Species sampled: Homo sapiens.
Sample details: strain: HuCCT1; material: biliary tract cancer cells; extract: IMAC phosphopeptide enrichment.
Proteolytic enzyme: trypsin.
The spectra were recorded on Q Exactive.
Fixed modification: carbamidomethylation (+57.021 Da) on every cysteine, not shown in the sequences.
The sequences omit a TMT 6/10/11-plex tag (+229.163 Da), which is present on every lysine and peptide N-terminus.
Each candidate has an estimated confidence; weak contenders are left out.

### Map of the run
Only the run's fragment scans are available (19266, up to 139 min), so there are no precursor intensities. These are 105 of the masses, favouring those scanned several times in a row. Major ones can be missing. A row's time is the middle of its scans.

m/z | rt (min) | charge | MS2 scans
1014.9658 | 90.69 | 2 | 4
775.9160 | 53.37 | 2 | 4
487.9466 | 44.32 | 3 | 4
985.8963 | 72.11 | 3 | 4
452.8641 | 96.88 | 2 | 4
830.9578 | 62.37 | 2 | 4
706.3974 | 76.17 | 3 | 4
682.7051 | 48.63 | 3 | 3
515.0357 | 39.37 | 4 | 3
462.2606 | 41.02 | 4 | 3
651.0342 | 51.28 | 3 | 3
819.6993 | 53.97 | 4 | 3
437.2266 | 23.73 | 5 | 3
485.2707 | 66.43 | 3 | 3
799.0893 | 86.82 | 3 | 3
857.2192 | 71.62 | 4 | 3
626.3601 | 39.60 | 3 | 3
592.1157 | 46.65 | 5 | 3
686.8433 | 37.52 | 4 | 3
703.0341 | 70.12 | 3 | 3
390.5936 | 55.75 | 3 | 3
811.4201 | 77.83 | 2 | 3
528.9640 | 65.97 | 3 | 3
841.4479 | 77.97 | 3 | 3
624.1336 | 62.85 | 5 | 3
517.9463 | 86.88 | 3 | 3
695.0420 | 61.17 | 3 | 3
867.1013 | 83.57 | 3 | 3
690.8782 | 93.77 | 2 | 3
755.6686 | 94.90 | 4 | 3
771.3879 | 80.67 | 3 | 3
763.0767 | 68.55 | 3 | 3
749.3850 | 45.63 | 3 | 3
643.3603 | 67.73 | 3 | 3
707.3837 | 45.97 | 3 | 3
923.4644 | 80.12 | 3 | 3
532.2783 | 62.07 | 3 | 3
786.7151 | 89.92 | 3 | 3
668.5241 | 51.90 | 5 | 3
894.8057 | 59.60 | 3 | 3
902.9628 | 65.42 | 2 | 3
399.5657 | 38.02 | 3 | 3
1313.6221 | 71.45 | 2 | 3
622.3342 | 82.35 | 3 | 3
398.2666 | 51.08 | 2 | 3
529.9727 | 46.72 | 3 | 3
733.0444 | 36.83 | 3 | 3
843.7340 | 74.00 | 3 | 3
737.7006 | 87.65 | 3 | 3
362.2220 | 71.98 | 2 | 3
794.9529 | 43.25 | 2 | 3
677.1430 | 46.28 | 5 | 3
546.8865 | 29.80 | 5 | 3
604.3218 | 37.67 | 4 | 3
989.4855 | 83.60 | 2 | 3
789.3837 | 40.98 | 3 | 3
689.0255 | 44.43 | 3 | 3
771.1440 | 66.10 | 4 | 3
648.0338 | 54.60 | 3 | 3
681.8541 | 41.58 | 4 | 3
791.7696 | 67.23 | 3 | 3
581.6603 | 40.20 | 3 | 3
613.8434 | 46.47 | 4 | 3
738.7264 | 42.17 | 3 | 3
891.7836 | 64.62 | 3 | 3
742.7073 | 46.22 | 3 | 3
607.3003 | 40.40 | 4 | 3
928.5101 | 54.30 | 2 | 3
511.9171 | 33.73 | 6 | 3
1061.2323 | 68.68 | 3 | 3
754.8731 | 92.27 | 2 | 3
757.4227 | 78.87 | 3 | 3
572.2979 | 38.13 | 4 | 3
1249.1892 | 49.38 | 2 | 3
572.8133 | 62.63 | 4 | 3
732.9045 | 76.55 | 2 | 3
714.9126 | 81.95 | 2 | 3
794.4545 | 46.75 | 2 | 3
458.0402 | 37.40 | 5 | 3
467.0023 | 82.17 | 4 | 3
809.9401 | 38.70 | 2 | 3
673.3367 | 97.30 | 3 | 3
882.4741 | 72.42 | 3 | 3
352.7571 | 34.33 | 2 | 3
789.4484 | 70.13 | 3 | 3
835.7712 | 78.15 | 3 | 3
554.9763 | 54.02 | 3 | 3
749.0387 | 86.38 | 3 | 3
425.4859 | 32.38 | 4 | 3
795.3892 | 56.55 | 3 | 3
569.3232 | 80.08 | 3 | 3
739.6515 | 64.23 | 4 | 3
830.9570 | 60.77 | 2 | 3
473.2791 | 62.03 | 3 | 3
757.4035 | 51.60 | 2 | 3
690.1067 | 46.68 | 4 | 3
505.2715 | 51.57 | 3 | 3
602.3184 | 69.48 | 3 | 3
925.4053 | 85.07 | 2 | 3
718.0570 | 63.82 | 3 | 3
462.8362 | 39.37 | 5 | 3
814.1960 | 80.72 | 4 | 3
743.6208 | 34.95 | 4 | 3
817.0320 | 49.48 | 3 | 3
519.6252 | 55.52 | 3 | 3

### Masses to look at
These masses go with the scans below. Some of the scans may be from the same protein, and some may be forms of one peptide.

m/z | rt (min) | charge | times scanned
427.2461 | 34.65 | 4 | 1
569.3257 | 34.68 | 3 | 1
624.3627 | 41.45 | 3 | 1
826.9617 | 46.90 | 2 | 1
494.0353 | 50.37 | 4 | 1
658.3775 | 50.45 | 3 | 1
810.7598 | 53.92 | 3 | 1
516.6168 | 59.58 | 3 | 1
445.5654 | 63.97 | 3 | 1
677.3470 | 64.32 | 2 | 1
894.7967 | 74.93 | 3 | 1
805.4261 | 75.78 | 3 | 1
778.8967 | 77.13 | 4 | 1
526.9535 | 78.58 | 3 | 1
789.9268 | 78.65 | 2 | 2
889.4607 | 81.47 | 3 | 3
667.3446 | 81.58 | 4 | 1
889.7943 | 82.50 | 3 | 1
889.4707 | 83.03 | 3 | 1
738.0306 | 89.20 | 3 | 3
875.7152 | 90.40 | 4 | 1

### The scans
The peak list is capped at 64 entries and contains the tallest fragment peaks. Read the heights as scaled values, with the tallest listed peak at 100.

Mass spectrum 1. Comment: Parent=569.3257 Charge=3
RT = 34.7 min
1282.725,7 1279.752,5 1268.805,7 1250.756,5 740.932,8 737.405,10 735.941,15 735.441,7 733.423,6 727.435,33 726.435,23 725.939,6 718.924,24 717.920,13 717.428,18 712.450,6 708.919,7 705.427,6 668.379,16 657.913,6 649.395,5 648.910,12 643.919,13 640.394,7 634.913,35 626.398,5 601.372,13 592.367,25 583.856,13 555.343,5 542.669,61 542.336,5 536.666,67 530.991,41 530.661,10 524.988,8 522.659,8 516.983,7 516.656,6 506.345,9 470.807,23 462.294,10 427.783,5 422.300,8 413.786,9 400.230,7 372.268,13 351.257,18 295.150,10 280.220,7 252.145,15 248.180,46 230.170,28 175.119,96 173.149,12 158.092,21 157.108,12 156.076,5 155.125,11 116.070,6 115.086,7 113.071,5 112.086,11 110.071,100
Best match: KRQS(+79.97)VSGLHR
Posterior probability: 99%
Peak labels: H immonium = 110.071 | R-NH3 immonium = 112.086 | y1-H2O = 157.108 | y1-NH3 = 158.092 | y1 = 175.119 | cleaved tag = 230.170 | y2-NH3 = 295.150 | b2^2 = 372.268 | b3-NH3^2 = 427.783 | b4-H3PO4^2 = 470.807 | prec-H3PO4^3 = 536.666 | b7-H3PO4^2 = 592.367 | b8-H3PO4^2 = 648.910 | y6 = 668.379 | b9-H3PO4^2 = 717.428 | y7-H3PO4 = 737.405

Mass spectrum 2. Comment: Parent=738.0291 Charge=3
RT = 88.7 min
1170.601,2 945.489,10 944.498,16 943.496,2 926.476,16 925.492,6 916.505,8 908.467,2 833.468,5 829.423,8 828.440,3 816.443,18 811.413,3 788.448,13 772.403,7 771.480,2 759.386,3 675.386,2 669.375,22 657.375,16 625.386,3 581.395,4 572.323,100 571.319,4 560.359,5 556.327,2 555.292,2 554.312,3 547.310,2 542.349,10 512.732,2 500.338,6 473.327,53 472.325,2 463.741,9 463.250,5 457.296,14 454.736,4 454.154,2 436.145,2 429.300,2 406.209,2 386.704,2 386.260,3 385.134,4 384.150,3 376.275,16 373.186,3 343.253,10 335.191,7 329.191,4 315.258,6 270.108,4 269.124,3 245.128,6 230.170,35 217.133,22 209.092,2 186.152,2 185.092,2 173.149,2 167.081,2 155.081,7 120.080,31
Best match: LNDPFQPFPGNDS(+79.97)PK as its M+1 isotope
Posterior probability: 90%
Peak labels: F immonium = 120.080 | internal PG = 155.081 | internal PF-CO = 217.133 | cleaved tag = 230.170 | internal PF = 245.128 | internal PGN = 269.124 | a1 = 315.258 | y4-H3PO4^2 = 329.191 | b1 = 343.253 | internal PFQ = 373.186 | y1 = 376.275 | internal PGND = 384.150 | a2 = 429.300 | b2 = 457.296 | y7-H3PO4^2 = 463.250 | y2 = 473.327 | y3-H3PO4 = 542.349 | b3-H2O = 554.312 | b3-NH3 = 555.292 | b3 = 572.323 | y4-H3PO4 = 657.375 | b4 = 669.375 | a5 = 788.448 | b5 = 816.443 | y6-H3PO4 = 828.440 | a6 = 916.505 | y7-H3PO4 = 925.492 | b6 = 944.498 | b8-H2O = 1170.601

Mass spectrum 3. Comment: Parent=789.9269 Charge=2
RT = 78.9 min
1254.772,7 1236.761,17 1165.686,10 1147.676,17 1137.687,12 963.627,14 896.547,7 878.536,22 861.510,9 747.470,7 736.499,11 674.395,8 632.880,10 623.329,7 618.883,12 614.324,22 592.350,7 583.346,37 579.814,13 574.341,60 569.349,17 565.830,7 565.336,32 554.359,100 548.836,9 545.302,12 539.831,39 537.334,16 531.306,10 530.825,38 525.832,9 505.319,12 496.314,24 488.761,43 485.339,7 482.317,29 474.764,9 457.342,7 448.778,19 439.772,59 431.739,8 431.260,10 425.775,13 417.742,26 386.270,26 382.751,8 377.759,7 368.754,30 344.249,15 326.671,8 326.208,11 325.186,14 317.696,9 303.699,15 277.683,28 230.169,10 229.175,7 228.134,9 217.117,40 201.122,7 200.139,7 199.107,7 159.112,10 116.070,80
Best match: RVS(+79.97)PLNLSSVTP
Posterior probability: 99%
Peak labels: y1 = 116.070 | y2-H2O = 199.107 | internal LN-CO = 200.139 | internal LS = 201.122 | y2 = 217.117 | internal LN = 228.134 | cleaved tag = 230.169 | internal PLN = 325.186 | b1 = 386.270 | b6-H3PO4^2 = 439.772 | a2 = 457.342 | b2 = 485.339 | b6^2 = 488.761 | b7-H3PO4^2 = 496.314 | b8-H3PO4^2 = 539.831 | b7^2 = 545.302 | b3-H3PO4 = 554.359 | b8-H2O^2 = 579.814 | b9-H3PO4^2 = 583.346 | b9-H2O^2 = 623.329 | b10-H3PO4^2 = 632.880 | b6-H3PO4 = 878.536 | b9-H3PO4 = 1165.686

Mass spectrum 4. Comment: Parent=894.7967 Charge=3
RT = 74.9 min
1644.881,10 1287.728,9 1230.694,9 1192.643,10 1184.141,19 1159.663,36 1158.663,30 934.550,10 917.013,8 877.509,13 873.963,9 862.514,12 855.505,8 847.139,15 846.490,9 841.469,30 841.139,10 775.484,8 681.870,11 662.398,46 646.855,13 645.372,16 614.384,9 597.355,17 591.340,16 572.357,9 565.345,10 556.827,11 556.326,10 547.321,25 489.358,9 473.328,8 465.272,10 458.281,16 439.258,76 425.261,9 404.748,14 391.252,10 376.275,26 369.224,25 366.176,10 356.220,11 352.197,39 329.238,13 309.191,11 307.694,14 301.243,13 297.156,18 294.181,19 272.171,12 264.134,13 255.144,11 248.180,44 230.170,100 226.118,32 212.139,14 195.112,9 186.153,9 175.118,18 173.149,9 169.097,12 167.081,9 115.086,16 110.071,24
Best match: VERPPS(+79.97)PFSM(+15.99)APQASLPPVPPR
Posterior probability: 99%
Peak labels: y1 = 175.118 | cleaved tag = 230.170 | y2-NH3 = 255.144 | y2 = 272.171 | internal PPV = 294.181 | internal APQ = 297.156 | a1 = 301.243 | b3^2 = 307.694 | b1 = 329.238 | y3-NH3 = 352.197 | b4^2 = 356.220 | y3 = 369.224 | b5^2 = 404.748 | b6-H3PO4^2 = 439.258 | b2 = 458.281 | y5 = 565.345 | b3-NH3 = 597.355 | b3 = 614.384 | y6-NH3 = 645.372 | y6 = 662.398 | y7 = 775.484 | y8 = 862.514 | b6-H3PO4 = 877.509 | y11 = 1158.663 | y11 13C = 1159.663

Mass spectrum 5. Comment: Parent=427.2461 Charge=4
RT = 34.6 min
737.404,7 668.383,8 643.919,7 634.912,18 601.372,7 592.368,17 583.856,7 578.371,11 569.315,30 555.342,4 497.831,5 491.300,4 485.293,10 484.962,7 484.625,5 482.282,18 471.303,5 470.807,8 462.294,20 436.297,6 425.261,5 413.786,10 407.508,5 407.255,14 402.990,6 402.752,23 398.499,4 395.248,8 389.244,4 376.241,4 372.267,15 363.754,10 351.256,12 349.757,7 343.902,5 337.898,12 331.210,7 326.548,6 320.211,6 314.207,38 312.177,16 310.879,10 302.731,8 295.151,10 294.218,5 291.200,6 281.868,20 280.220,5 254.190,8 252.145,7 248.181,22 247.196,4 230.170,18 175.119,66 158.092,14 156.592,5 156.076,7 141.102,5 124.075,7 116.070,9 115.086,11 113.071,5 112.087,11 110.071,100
Same neutral mass as scan 1, at another charge and at about the same time. Recurring here: that scan's b2^2, y1 and y6.
Best match: KRQS(+79.97)VSGLHR
Posterior probability: 99%
Peak labels: H immonium = 110.071 | R-NH3 immonium = 112.087 | y2^2 = 156.592 | y1-NH3 = 158.092 | y1 = 175.119 | cleaved tag = 230.170 | b3^3 = 291.200 | b1^2 = 294.218 | y2-NH3 = 295.151 | y2 = 312.177 | b2-NH3^2 = 363.754 | b2^2 = 372.267 | prec-H3PO4^4 = 402.752 | y3 = 425.261 | b3^2 = 436.297 | b4-H3PO4^2 = 470.807 | y4 = 482.282 | y5 = 569.315 | b7-H3PO4^2 = 592.368 | y6 = 668.383 | y7-H3PO4 = 737.404

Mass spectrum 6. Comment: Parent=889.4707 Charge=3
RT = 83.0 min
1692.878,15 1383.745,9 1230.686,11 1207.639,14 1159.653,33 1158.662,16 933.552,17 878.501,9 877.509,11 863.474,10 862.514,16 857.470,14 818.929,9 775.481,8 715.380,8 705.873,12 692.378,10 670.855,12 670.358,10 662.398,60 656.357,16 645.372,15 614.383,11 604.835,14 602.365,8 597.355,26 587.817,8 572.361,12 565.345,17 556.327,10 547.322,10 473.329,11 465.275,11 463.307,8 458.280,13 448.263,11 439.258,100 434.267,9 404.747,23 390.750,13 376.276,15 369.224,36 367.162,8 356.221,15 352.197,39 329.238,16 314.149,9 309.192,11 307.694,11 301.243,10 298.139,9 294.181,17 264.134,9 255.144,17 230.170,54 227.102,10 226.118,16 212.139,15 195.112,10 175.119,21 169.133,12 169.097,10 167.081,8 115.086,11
Against scan 4, this peptide measures about 15.98 Da lighter. Recurring here: scan 4's b5^2, y1, y3, y5, y6, y7, y8 and y11.
Best match: VERPPS(+79.97)PFSMAPQASLPPVPPR
Posterior probability: 65%
Other possibilities: VERPPSPFS(+79.97)MAPQASLPPVPPR (prob. 35%)
The fragments leave the site open.
Peak labels (top candidate): internal AP = 169.097 | y1 = 175.119 | internal PP = 195.112 | internal PQ = 226.118 | cleaved tag = 230.170 | y2-NH3 = 255.144 | internal PPV = 294.181 | a1 = 301.243 | b3^2 = 307.694 | b1 = 329.238 | y3-NH3 = 352.197 | b4^2 = 356.221 | y3 = 369.224 | b5^2 = 404.747 | b6-H3PO4^2 = 439.258 | b2 = 458.280 | y5 = 565.345 | b3-NH3 = 597.355 | b9-H3PO4^2 = 604.835 | b3 = 614.383 | y6-NH3 = 645.372 | y6 = 662.398 | b10-H3PO4^2 = 670.358 | b10-H3PO4^2 13C = 670.855 | b11-H3PO4^2 = 705.873 | y14-H2O^2 = 715.380 | y7 = 775.481 | y8 = 862.514 | b6-H3PO4 = 877.509 | y9 = 933.552 | y11 = 1158.662

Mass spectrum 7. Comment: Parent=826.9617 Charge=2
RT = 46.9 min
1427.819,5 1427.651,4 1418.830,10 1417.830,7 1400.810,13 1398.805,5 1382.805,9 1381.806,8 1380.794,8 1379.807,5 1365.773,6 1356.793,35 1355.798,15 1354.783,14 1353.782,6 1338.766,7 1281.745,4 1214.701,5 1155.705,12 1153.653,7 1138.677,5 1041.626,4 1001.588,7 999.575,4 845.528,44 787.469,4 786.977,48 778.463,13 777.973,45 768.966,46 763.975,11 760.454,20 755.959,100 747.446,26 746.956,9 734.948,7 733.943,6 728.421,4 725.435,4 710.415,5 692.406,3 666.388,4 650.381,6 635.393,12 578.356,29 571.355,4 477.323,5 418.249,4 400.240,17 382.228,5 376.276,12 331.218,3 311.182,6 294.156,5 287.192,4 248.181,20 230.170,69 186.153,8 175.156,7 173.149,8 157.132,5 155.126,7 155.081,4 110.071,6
Best match: TS(+79.97)PGRPLGTTK
Posterior probability: 99%
Peak labels: cleaved tag = 230.170 | internal PGR = 311.182 | b1 = 331.218 | y1 = 376.276 | b2-H3PO4 = 400.240 | y2 = 477.323 | y9^2 = 578.356 | y4 = 635.393 | b5-H3PO4 = 710.415 | prec-H3PO4^2 = 777.973 | y6 = 845.528 | y8-NH3 = 1041.626 | y9-NH3 = 1138.677 | y9 = 1155.705

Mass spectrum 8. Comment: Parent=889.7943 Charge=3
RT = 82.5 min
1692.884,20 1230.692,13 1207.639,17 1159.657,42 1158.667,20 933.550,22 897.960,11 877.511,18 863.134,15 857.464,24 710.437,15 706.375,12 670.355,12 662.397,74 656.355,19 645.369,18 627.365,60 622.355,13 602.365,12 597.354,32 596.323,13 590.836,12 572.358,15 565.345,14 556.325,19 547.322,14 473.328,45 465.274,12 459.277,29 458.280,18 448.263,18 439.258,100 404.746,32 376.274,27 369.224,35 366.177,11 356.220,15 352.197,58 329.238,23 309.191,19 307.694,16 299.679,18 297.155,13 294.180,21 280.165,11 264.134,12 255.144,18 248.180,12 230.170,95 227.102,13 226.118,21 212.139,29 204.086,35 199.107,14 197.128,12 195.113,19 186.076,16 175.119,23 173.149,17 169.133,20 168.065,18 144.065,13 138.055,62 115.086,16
Best match: VERPPS(+79.97)PFSMAPQASLPPVPPR as its M+1 isotope
Posterior probability: 50%
Other possibilities: VERPPSPFS(+79.97)MAPQ(+0.98)ASLPPVPPR (prob. 40%)
Peak labels (top candidate): y1 = 175.119 | cleaved tag = 230.170 | y2-NH3 = 255.144 | internal PPV = 294.180 | internal APQ = 297.155 | b3^2 = 307.694 | b1 = 329.238 | y3-NH3 = 352.197 | b4^2 = 356.220 | y3 = 369.224 | b5^2 = 404.746 | b6-H3PO4^2 = 439.258 | b2 = 458.280 | y5 = 565.345 | b3-NH3 = 597.354 | y6-NH3 = 645.369 | y6 = 662.397 | b10-H3PO4^2 = 670.355 | b6-H3PO4 = 877.511 | y9 = 933.550 | y11 = 1158.667

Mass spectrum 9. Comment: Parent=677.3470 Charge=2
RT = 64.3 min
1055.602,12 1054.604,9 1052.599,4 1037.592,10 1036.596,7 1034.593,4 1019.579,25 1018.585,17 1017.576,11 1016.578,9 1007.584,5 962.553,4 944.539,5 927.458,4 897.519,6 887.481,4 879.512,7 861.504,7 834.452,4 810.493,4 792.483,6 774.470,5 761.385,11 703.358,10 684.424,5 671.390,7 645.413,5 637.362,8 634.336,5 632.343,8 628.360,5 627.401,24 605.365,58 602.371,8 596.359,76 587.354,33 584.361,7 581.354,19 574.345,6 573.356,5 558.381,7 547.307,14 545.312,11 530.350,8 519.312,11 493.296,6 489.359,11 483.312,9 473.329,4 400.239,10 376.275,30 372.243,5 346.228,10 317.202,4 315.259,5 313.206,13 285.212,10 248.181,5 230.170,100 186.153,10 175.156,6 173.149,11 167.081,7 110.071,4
Best match: M(+15.99)SFSS(+79.97)LK
Posterior probability: 75%
Other possibilities: M(+15.99)SFS(+79.97)SLK (prob. 10%); M(+15.99)S(+79.97)FSSLK (prob. 5%)
The fragments leave the site open.
Peak labels (top candidate): cleaved tag = 230.170 | y1 = 376.275 | b2-CH4SO = 400.239 | y2 = 489.359 | b3-CH4SO = 547.307 | y3-H3PO4 = 558.381 | prec-H3PO4^2 = 628.360 | b4-CH4SO = 634.336 | y4-H3PO4 = 645.413 | y5-H3PO4 = 792.483 | y6-H3PO4 = 879.512

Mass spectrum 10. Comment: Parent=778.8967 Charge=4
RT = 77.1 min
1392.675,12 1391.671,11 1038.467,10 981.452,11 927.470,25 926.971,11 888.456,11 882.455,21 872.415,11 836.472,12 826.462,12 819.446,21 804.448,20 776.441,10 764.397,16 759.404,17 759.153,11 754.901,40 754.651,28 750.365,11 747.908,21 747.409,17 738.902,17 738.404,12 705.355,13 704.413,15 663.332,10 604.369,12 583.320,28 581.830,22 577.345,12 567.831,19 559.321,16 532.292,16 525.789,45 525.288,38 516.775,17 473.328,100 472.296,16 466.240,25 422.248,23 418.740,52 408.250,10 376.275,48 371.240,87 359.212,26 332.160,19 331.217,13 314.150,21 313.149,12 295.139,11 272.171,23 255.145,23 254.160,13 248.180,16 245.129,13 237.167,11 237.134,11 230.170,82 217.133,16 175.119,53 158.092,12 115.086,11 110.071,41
Best match: ELTNRHS(+79.97)LPFSLPSQMEPRPDVPR
Posterior probability: 85%
Peak labels: H immonium = 110.071 | y1-NH3 = 158.092 | y1 = 175.119 | cleaved tag = 230.170 | y2-H2O = 254.160 | y2-NH3 = 255.145 | y2 = 272.171 | internal PSQ-H2O = 295.139 | internal PSQ = 313.149 | internal PFS-H2O = 314.150 | a1 = 331.217 | internal PFS = 332.160 | b1 = 359.212 | y3 = 371.240 | y7^2 = 418.740 | b5^2 = 422.248 | internal PRPD = 466.240 | b2 = 472.296 | b7-H3PO4^2 = 525.288 | b7-H3PO4^2 13C = 525.789 | b8-H3PO4^2 = 581.830 | y5 = 583.320 | b11-H3PO4^2 = 747.409 | b11-H3PO4^2 13C = 747.908 | y7-NH3 = 819.446 | b5-NH3 = 826.462 | y7 = 836.472 | y16^2 = 926.971 | y12-NH3 = 1391.671 | y12-NH3 13C = 1392.675

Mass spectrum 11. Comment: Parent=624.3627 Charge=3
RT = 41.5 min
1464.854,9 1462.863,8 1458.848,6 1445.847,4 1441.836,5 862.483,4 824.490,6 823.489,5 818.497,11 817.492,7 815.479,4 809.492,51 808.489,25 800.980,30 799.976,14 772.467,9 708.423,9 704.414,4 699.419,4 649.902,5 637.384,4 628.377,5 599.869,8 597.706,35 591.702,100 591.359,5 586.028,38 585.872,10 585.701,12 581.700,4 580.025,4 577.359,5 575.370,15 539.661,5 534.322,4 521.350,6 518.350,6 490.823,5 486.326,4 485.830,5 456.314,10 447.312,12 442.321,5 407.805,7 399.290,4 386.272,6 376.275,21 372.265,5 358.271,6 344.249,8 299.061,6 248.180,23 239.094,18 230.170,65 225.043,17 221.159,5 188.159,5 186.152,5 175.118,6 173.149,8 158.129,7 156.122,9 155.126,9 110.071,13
Best match: RKVS(+79.97)SAEGAAK
Posterior probability: 99%
Peak labels: cleaved tag = 230.170 | b2^2 = 372.265 | y1 = 376.275 | b1 = 386.272 | y2 = 447.312 | b4-H3PO4^2 = 456.314 | y3 = 518.350 | y4 = 575.370 | prec-H3PO4^3 = 591.702 | b7-H3PO4^2 = 599.869 | b8-H3PO4^2 = 628.377 | b10-H3PO4^2 = 699.419 | y5 = 704.414 | y7 = 862.483

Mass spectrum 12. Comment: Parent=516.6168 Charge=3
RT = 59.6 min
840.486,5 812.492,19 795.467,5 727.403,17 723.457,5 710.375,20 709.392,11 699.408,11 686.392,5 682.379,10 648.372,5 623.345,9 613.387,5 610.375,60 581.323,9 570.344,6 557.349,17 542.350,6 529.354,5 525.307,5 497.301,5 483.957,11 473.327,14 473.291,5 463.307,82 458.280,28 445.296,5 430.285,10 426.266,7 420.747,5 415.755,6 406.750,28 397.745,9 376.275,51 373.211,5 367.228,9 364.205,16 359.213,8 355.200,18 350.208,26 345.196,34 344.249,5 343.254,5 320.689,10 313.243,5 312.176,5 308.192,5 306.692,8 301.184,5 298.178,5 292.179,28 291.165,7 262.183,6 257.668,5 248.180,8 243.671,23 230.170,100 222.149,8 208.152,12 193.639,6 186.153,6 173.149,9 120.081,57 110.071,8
Best match: RGAS(+79.97)GSIFSK
Posterior probability: 95%
Peak labels: F immonium = 120.081 | b1^2 = 193.639 | b2^2 = 222.149 | cleaved tag = 230.170 | b3^2 = 257.668 | b4-H3PO4^2 = 292.179 | b5-H3PO4^2 = 320.689 | b6-H3PO4^2 = 364.205 | y1 = 376.275 | b7-H3PO4^2 = 420.747 | b2-NH3 = 426.266 | y2-H2O = 445.296 | y2 = 463.307 | prec-H3PO4^3 = 483.957 | b3-NH3 = 497.301 | y3 = 610.375 | y4 = 723.457 | b6-H3PO4 = 727.403 | b7-H3PO4 = 840.486

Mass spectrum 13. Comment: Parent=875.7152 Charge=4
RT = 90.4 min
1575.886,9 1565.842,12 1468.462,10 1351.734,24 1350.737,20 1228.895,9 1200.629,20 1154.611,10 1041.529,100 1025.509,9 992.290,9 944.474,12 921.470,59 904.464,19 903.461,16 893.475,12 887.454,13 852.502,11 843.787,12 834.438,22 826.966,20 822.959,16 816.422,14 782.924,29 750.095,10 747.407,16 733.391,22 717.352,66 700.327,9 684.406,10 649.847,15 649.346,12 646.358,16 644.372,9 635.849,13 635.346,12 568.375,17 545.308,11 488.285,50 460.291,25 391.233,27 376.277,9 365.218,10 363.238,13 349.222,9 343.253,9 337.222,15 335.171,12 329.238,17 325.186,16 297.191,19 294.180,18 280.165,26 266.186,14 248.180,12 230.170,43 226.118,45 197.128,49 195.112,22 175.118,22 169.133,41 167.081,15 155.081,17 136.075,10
Best match: VSTETSSPLS(+79.97)PPAVPPPPVPVLPGAVPSQTER
Posterior probability: 85%
Peak labels: y1 = 175.118 | internal PGA = 226.118 | cleaved tag = 230.170 | internal VPP = 294.180 | internal PGAV = 325.186 | b1 = 329.238 | internal PPAV = 365.218 | internal VPPP = 391.233 | internal PPPPV = 488.285 | b4 = 646.358 | y6-NH3 = 700.327 | y6 = 717.352 | b5 = 747.407 | y7 = 816.422 | b6 = 834.438 | y8 = 887.454 | a7 = 893.475 | b7-H2O = 903.461 | b7-H2O 13C = 904.464 | b7 = 921.470 | y9 = 944.474 | y10 = 1041.529 | y11 = 1154.611 | b10-H3PO4 = 1200.629 | y13 = 1350.737 | y13 13C = 1351.734

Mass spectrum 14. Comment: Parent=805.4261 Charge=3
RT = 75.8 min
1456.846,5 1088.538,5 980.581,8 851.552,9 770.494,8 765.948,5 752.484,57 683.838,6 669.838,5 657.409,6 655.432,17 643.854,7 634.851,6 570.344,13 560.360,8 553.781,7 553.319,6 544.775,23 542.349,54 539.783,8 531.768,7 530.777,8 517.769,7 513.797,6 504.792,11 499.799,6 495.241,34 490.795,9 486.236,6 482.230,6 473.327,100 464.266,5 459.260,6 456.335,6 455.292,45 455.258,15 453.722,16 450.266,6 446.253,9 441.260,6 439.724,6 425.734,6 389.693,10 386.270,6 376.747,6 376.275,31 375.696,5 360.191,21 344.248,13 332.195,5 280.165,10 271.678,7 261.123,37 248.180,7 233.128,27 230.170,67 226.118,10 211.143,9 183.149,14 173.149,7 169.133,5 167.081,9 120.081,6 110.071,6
Best match: RS(+79.97)PQQTVPYVVPLS(+79.97)PK
Posterior probability: 99%
Peak labels: internal PL-CO = 183.149 | internal PL = 211.143 | internal PQ = 226.118 | cleaved tag = 230.170 | internal PY-CO = 233.128 | internal PY = 261.123 | y3-H3PO4^2 = 271.678 | internal VPY = 360.191 | y1 = 376.275 | y5-H3PO4^2 = 376.747 | b1 = 386.270 | b4^2 = 389.693 | y5^2 = 425.734 | b5^2 = 453.722 | b6-H3PO4^2 = 455.258 | b2-H3PO4 = 455.292 | internal VPYV = 459.260 | y2 = 473.327 | b6-H2O^2 = 495.241 | b7-H3PO4^2 = 504.792 | y3-H3PO4 = 542.349 | b7-H2O^2 = 544.775 | b8-H3PO4^2 = 553.319 | b7^2 = 553.781 | b9-H3PO4^2 = 634.851 | y4-H3PO4 = 655.432 | b9^2 = 683.838 | y5-H3PO4 = 752.484 | y6-H3PO4 = 851.552 | b7-H2O = 1088.538

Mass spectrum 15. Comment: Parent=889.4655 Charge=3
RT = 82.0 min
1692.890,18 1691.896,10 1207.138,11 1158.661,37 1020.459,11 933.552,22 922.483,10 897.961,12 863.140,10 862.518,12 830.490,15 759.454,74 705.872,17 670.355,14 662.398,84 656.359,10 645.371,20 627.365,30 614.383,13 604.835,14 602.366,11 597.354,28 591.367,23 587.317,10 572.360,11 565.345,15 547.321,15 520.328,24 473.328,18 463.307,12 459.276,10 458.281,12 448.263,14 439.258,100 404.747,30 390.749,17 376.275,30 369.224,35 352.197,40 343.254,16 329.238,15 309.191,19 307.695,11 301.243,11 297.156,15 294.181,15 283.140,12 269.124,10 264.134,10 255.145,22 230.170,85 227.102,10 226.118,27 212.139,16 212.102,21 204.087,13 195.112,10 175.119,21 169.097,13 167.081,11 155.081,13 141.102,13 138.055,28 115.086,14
Relative to scan 4, the neutral mass is about 15.99 Da lighter. Recurring here: that scan's b3^2, b5^2, y1, y3, y5, y6, y8 and y11.
Best match: VERPPS(+79.97)PFSMAPQASLPPVPPR
Posterior probability: 95%
Peak labels: internal AP-CO = 141.102 | internal AP = 169.097 | y1 = 175.119 | internal PP = 195.112 | internal PQ = 226.118 | cleaved tag = 230.170 | y2-NH3 = 255.145 | internal PPV = 294.181 | internal APQ = 297.156 | a1 = 301.243 | b3^2 = 307.695 | b1 = 329.238 | y3-NH3 = 352.197 | y3 = 369.224 | b5^2 = 404.747 | b6-H3PO4^2 = 439.258 | b2 = 458.281 | y5 = 565.345 | b3-NH3 = 597.354 | b9-H3PO4^2 = 604.835 | b3 = 614.383 | y6-NH3 = 645.371 | y6 = 662.398 | b10-H3PO4^2 = 670.355 | b11-H3PO4^2 = 705.872 | y8 = 862.518 | y9 = 933.552 | y11 = 1158.661 | y16 = 1691.896 | y16 13C = 1692.890

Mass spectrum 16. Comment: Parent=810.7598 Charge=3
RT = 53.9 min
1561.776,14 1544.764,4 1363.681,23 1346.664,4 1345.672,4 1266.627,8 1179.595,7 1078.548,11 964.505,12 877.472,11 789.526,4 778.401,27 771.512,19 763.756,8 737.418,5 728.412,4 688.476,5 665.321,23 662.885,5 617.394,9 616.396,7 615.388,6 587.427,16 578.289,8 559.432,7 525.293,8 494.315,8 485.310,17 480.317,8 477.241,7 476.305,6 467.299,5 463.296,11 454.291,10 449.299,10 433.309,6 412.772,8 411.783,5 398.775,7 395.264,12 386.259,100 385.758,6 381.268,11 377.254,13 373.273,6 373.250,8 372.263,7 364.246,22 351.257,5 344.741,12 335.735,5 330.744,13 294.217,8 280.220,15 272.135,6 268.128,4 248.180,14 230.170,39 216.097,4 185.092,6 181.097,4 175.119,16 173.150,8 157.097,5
Best match: KTT(+79.97)PTPSTNSVLSTSTNR
Posterior probability: 55%
Other possibilities: KTTPT(+79.97)PSTNSVLSTSTNR (prob. 45%)
The fragments leave the site open.
Peak labels (top candidate): internal PS-CO = 157.097 | y1 = 175.119 | internal PS = 185.092 | internal TN = 216.097 | cleaved tag = 230.170 | y2-NH3 = 272.135 | b1^2 = 294.217 | b2-H2O^2 = 335.735 | b2^2 = 344.741 | b3-H3PO4^2 = 386.259 | y4 = 477.241 | b5-H3PO4^2 = 485.310 | b5-H2O^2 = 525.293 | a1 = 559.432 | y5 = 578.289 | b1 = 587.427 | y6 = 665.321 | b2 = 688.476 | b10-H3PO4^2 = 728.412 | b3-H3PO4 = 771.512 | y7 = 778.401 | y8 = 877.472 | y9 = 964.505 | y10 = 1078.548 | y11 = 1179.595 | y12 = 1266.627 | y13-H2O = 1345.672 | y13-NH3 = 1346.664 | y13 = 1363.681 | y15-NH3 = 1544.764 | y15 = 1561.776

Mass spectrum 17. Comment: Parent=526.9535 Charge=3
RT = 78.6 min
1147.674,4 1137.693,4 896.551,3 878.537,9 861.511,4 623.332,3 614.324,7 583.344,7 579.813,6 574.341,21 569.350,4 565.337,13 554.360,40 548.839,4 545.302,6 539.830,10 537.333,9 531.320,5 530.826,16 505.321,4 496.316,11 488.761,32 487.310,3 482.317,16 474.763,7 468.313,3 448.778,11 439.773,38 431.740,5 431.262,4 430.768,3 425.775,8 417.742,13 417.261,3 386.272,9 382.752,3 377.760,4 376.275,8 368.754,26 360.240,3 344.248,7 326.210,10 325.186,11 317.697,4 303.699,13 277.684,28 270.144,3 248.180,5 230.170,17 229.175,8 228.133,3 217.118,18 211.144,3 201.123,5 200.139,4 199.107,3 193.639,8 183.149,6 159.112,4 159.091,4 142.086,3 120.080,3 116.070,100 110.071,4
The same neutral mass as scan 3, at another charge and at about the same time. Recurring here: that scan's b1, b6^2, b7^2, y1 and y2.
Best match: RVS(+79.97)PLNLSSVTP
Posterior probability: 99%
Peak labels: y1 = 116.070 | internal PL-CO = 183.149 | b1^2 = 193.639 | y2-H2O = 199.107 | internal LN-CO = 200.139 | internal LS = 201.123 | internal PL = 211.144 | y2 = 217.118 | internal LN = 228.133 | cleaved tag = 230.170 | b3-H3PO4^2 = 277.684 | internal PLN = 325.186 | b4-H3PO4^2 = 326.210 | b5-H3PO4^2 = 382.752 | b1 = 386.272 | b5^2 = 431.740 | b6-H3PO4^2 = 439.773 | b2-NH3 = 468.313 | b6^2 = 488.761 | b7-H3PO4^2 = 496.316 | b8-H3PO4^2 = 539.830 | b7^2 = 545.302 | b3-H3PO4 = 554.360 | b8-H2O^2 = 579.813 | b9-H3PO4^2 = 583.344 | b9-H2O^2 = 623.332 | b6-H3PO4 = 878.537

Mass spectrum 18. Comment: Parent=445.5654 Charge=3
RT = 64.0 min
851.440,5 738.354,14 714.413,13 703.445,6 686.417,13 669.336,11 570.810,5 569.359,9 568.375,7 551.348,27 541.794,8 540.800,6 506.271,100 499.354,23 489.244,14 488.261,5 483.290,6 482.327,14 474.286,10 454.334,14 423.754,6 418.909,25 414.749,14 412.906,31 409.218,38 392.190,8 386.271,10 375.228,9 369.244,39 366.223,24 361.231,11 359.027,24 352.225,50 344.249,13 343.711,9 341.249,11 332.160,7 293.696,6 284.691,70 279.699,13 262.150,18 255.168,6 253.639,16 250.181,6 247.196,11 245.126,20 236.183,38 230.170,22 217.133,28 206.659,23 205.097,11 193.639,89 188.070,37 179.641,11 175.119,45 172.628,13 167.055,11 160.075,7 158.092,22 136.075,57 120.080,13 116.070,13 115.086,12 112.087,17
Best match: RLS(+79.97)YPFSR
Posterior probability: 99%
Peak labels: R-NH3 immonium = 112.087 | F immonium = 120.080 | Y immonium = 136.075 | y1-NH3 = 158.092 | y1 = 175.119 | b1^2 = 193.639 | cleaved tag = 230.170 | y2-NH3 = 245.126 | b2^2 = 250.181 | y4^2 = 253.639 | y2 = 262.150 | b3-H3PO4^2 = 284.691 | internal PFS = 332.160 | b4-H3PO4^2 = 366.223 | b1 = 386.271 | y3-NH3 = 392.190 | y3 = 409.218 | prec-H3PO4^3 = 412.906 | b5-H3PO4^2 = 414.749 | b2-NH3 = 482.327 | y4-H2O = 488.261 | y4-NH3 = 489.244 | b2 = 499.354 | y4 = 506.271 | b3-H3PO4 = 568.375 | y5 = 669.336 | y6-H3PO4 = 738.354 | y7-H3PO4 = 851.440

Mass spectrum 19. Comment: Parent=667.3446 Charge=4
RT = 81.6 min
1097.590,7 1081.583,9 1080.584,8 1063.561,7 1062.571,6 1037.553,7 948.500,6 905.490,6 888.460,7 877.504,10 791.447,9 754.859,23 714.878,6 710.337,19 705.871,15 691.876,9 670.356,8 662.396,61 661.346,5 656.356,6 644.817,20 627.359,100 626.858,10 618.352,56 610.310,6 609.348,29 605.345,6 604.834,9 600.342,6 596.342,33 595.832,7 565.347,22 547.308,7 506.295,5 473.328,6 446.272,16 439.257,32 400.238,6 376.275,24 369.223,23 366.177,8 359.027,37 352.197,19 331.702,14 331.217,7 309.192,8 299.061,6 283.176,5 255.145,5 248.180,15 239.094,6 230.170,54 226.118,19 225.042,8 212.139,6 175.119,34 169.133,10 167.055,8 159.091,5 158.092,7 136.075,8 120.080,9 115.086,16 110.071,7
The same neutral mass as scan 15, in a different charge state and at about the same time. Recurring here: scan 15's y1, y3, y5 and y6.
Best match: VERPPS(+79.97)PFSMAPQASLPPVPPR
Posterior probability: 90%
Peak labels: F immonium = 120.080 | y1-NH3 = 158.092 | y1 = 175.119 | cleaved tag = 230.170 | y2-NH3 = 255.145 | y5^2 = 283.176 | y6^2 = 331.702 | y3-NH3 = 352.197 | y3 = 369.223 | b6-H3PO4^2 = 439.257 | y5 = 565.347 | b9-H3PO4^2 = 604.834 | b8^2 = 610.310 | b9-H2O^2 = 644.817 | y6 = 662.396 | b10-H3PO4^2 = 670.356 | b11-H3PO4^2 = 705.871 | b10-H2O^2 = 710.337 | b11^2 = 754.859 | b6-H3PO4 = 877.504

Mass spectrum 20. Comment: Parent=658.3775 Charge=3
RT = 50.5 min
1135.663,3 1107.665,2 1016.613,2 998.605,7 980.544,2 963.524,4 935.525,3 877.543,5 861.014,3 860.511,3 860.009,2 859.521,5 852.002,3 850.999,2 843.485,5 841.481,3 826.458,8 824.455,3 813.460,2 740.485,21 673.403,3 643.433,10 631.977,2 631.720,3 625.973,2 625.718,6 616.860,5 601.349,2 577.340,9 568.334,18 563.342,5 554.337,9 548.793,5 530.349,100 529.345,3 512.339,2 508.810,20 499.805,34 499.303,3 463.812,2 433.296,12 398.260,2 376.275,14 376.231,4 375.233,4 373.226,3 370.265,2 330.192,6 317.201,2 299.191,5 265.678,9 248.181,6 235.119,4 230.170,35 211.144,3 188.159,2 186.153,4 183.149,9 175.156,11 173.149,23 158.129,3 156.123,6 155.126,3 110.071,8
Best match: S(+79.97)VKQDHPLPGK
Posterior probability: 99%
Peak labels: H immonium = 110.071 | internal PL-CO = 183.149 | internal PL = 211.144 | cleaved tag = 230.170 | internal HP = 235.119 | y3^2 = 265.678 | y1 = 376.275 | b2-H3PO4 = 398.260 | y2 = 433.296 | b5-H3PO4^2 = 499.805 | y3-H2O = 512.339 | y3 = 530.349 | b5^2 = 548.793 | b6-H3PO4^2 = 568.334 | internal KQD = 601.349 | b7-H3PO4^2 = 616.860 | prec-H3PO4^3 = 625.718 | y4 = 643.433 | b8-H3PO4^2 = 673.403 | y5 = 740.485 | y6-NH3 = 860.511 | y6 = 877.543 | b5-H3PO4 = 998.605 | b6-H3PO4 = 1135.663

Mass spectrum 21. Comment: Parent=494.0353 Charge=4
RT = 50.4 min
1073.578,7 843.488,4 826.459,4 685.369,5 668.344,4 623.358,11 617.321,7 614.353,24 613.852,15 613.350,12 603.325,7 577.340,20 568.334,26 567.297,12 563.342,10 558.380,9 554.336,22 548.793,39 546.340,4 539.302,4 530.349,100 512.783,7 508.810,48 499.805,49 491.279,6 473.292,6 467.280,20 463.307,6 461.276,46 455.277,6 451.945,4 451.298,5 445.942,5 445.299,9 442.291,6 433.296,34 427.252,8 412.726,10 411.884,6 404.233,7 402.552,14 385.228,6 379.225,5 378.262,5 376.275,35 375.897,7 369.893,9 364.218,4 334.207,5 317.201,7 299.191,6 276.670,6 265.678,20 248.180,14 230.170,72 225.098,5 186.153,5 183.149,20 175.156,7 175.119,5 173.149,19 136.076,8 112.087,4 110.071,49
The same neutral mass as scan 20, in a different charge state and at about the same time. Recurring here: scan 20's b5^2, y1, y2, y3 and y3^2.
Best match: S(+79.97)VKQDHPLPGK
Posterior probability: 99%
Peak labels: H immonium = 110.071 | cleaved tag = 230.170 | y3^2 = 265.678 | y1 = 376.275 | b3-H3PO4^2 = 378.262 | b6^3 = 411.884 | b3^2 = 427.252 | y2 = 433.296 | b4-H3PO4^2 = 442.291 | b4^2 = 491.279 | b5-H3PO4^2 = 499.805 | y3 = 530.349 | b5^2 = 548.793 | b6-H3PO4^2 = 568.334 | b6^2 = 617.321

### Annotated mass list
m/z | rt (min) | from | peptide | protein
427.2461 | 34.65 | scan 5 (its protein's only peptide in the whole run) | KRQS(+79.97)VSGLHR | LRRC47 (rests on one peptide)
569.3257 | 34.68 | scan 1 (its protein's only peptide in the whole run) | KRQS(+79.97)VSGLHR | LRRC47 (rests on one peptide)
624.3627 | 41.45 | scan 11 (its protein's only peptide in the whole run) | RKVS(+79.97)SAEGAAK | HMGN1 (rests on one peptide)
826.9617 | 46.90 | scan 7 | TS(+79.97)PGRPLGTTK | C5orf24
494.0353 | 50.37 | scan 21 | S(+79.97)VKQDHPLPGK | ANO1
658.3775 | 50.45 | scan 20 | S(+79.97)VKQDHPLPGK | ANO1
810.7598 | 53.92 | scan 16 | KTT(+79.97)PTPSTNSVLSTSTNR (site uncertain) | MARK2
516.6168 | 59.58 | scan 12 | RGAS(+79.97)GSIFSK | MARK2
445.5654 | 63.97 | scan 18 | RLS(+79.97)YPFSR | ANO1
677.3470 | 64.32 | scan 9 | M(+15.99)SFSS(+79.97)LK (site uncertain) | NF2
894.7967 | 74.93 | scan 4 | VERPPS(+79.97)PFSM(+15.99)APQASLPPVPPR | CBL
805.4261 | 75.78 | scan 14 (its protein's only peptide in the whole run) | RS(+79.97)PQQTVPYVVPLS(+79.97)PK | SCML2 (rests on one peptide)
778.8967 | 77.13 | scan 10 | ELTNRHS(+79.97)LPFSLPSQMEPRPDVPR | CBL
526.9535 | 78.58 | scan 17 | RVS(+79.97)PLNLSSVTP | CDC23
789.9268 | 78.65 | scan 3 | RVS(+79.97)PLNLSSVTP | CDC23
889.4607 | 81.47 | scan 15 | VERPPS(+79.97)PFSMAPQASLPPVPPR | CBL
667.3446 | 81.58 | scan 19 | VERPPS(+79.97)PFSMAPQASLPPVPPR | CBL
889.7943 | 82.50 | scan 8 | VERPPS(+79.97)PFSMAPQASLPPVPPR as its M+1 isotope (modification uncertain) | CBL
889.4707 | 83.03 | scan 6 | VERPPS(+79.97)PFSMAPQASLPPVPPR (site uncertain) | CBL
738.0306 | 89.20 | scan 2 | LNDPFQPFPGNDS(+79.97)PK as its M+1 isotope | EPS15
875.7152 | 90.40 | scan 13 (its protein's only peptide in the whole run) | VSTETSSPLS(+79.97)PPAVPPPPVPVLPGAVPSQTER | RIN1 (rests on one peptide)

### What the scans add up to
- Scans 4, 6, 8, 10, 15 and 19: 2 peptides of E3 ubiquitin-protein ligase CBL (CBL, P22681). These scans cover residues 478-499 and 613-636 of its 906 residues.
- Scans 12 and 16: 2 peptides of Serine/threonine-protein kinase MARK2 (MARK2, Q7KZI7). These scans cover residues 465-482 and 628-637 of its 788 residues.
- Scans 18, 20 and 21: 2 peptides of Anoctamin-1 (ANO1, Q5XXA6). These scans cover residues 94-104 and 219-226 of its 986 residues.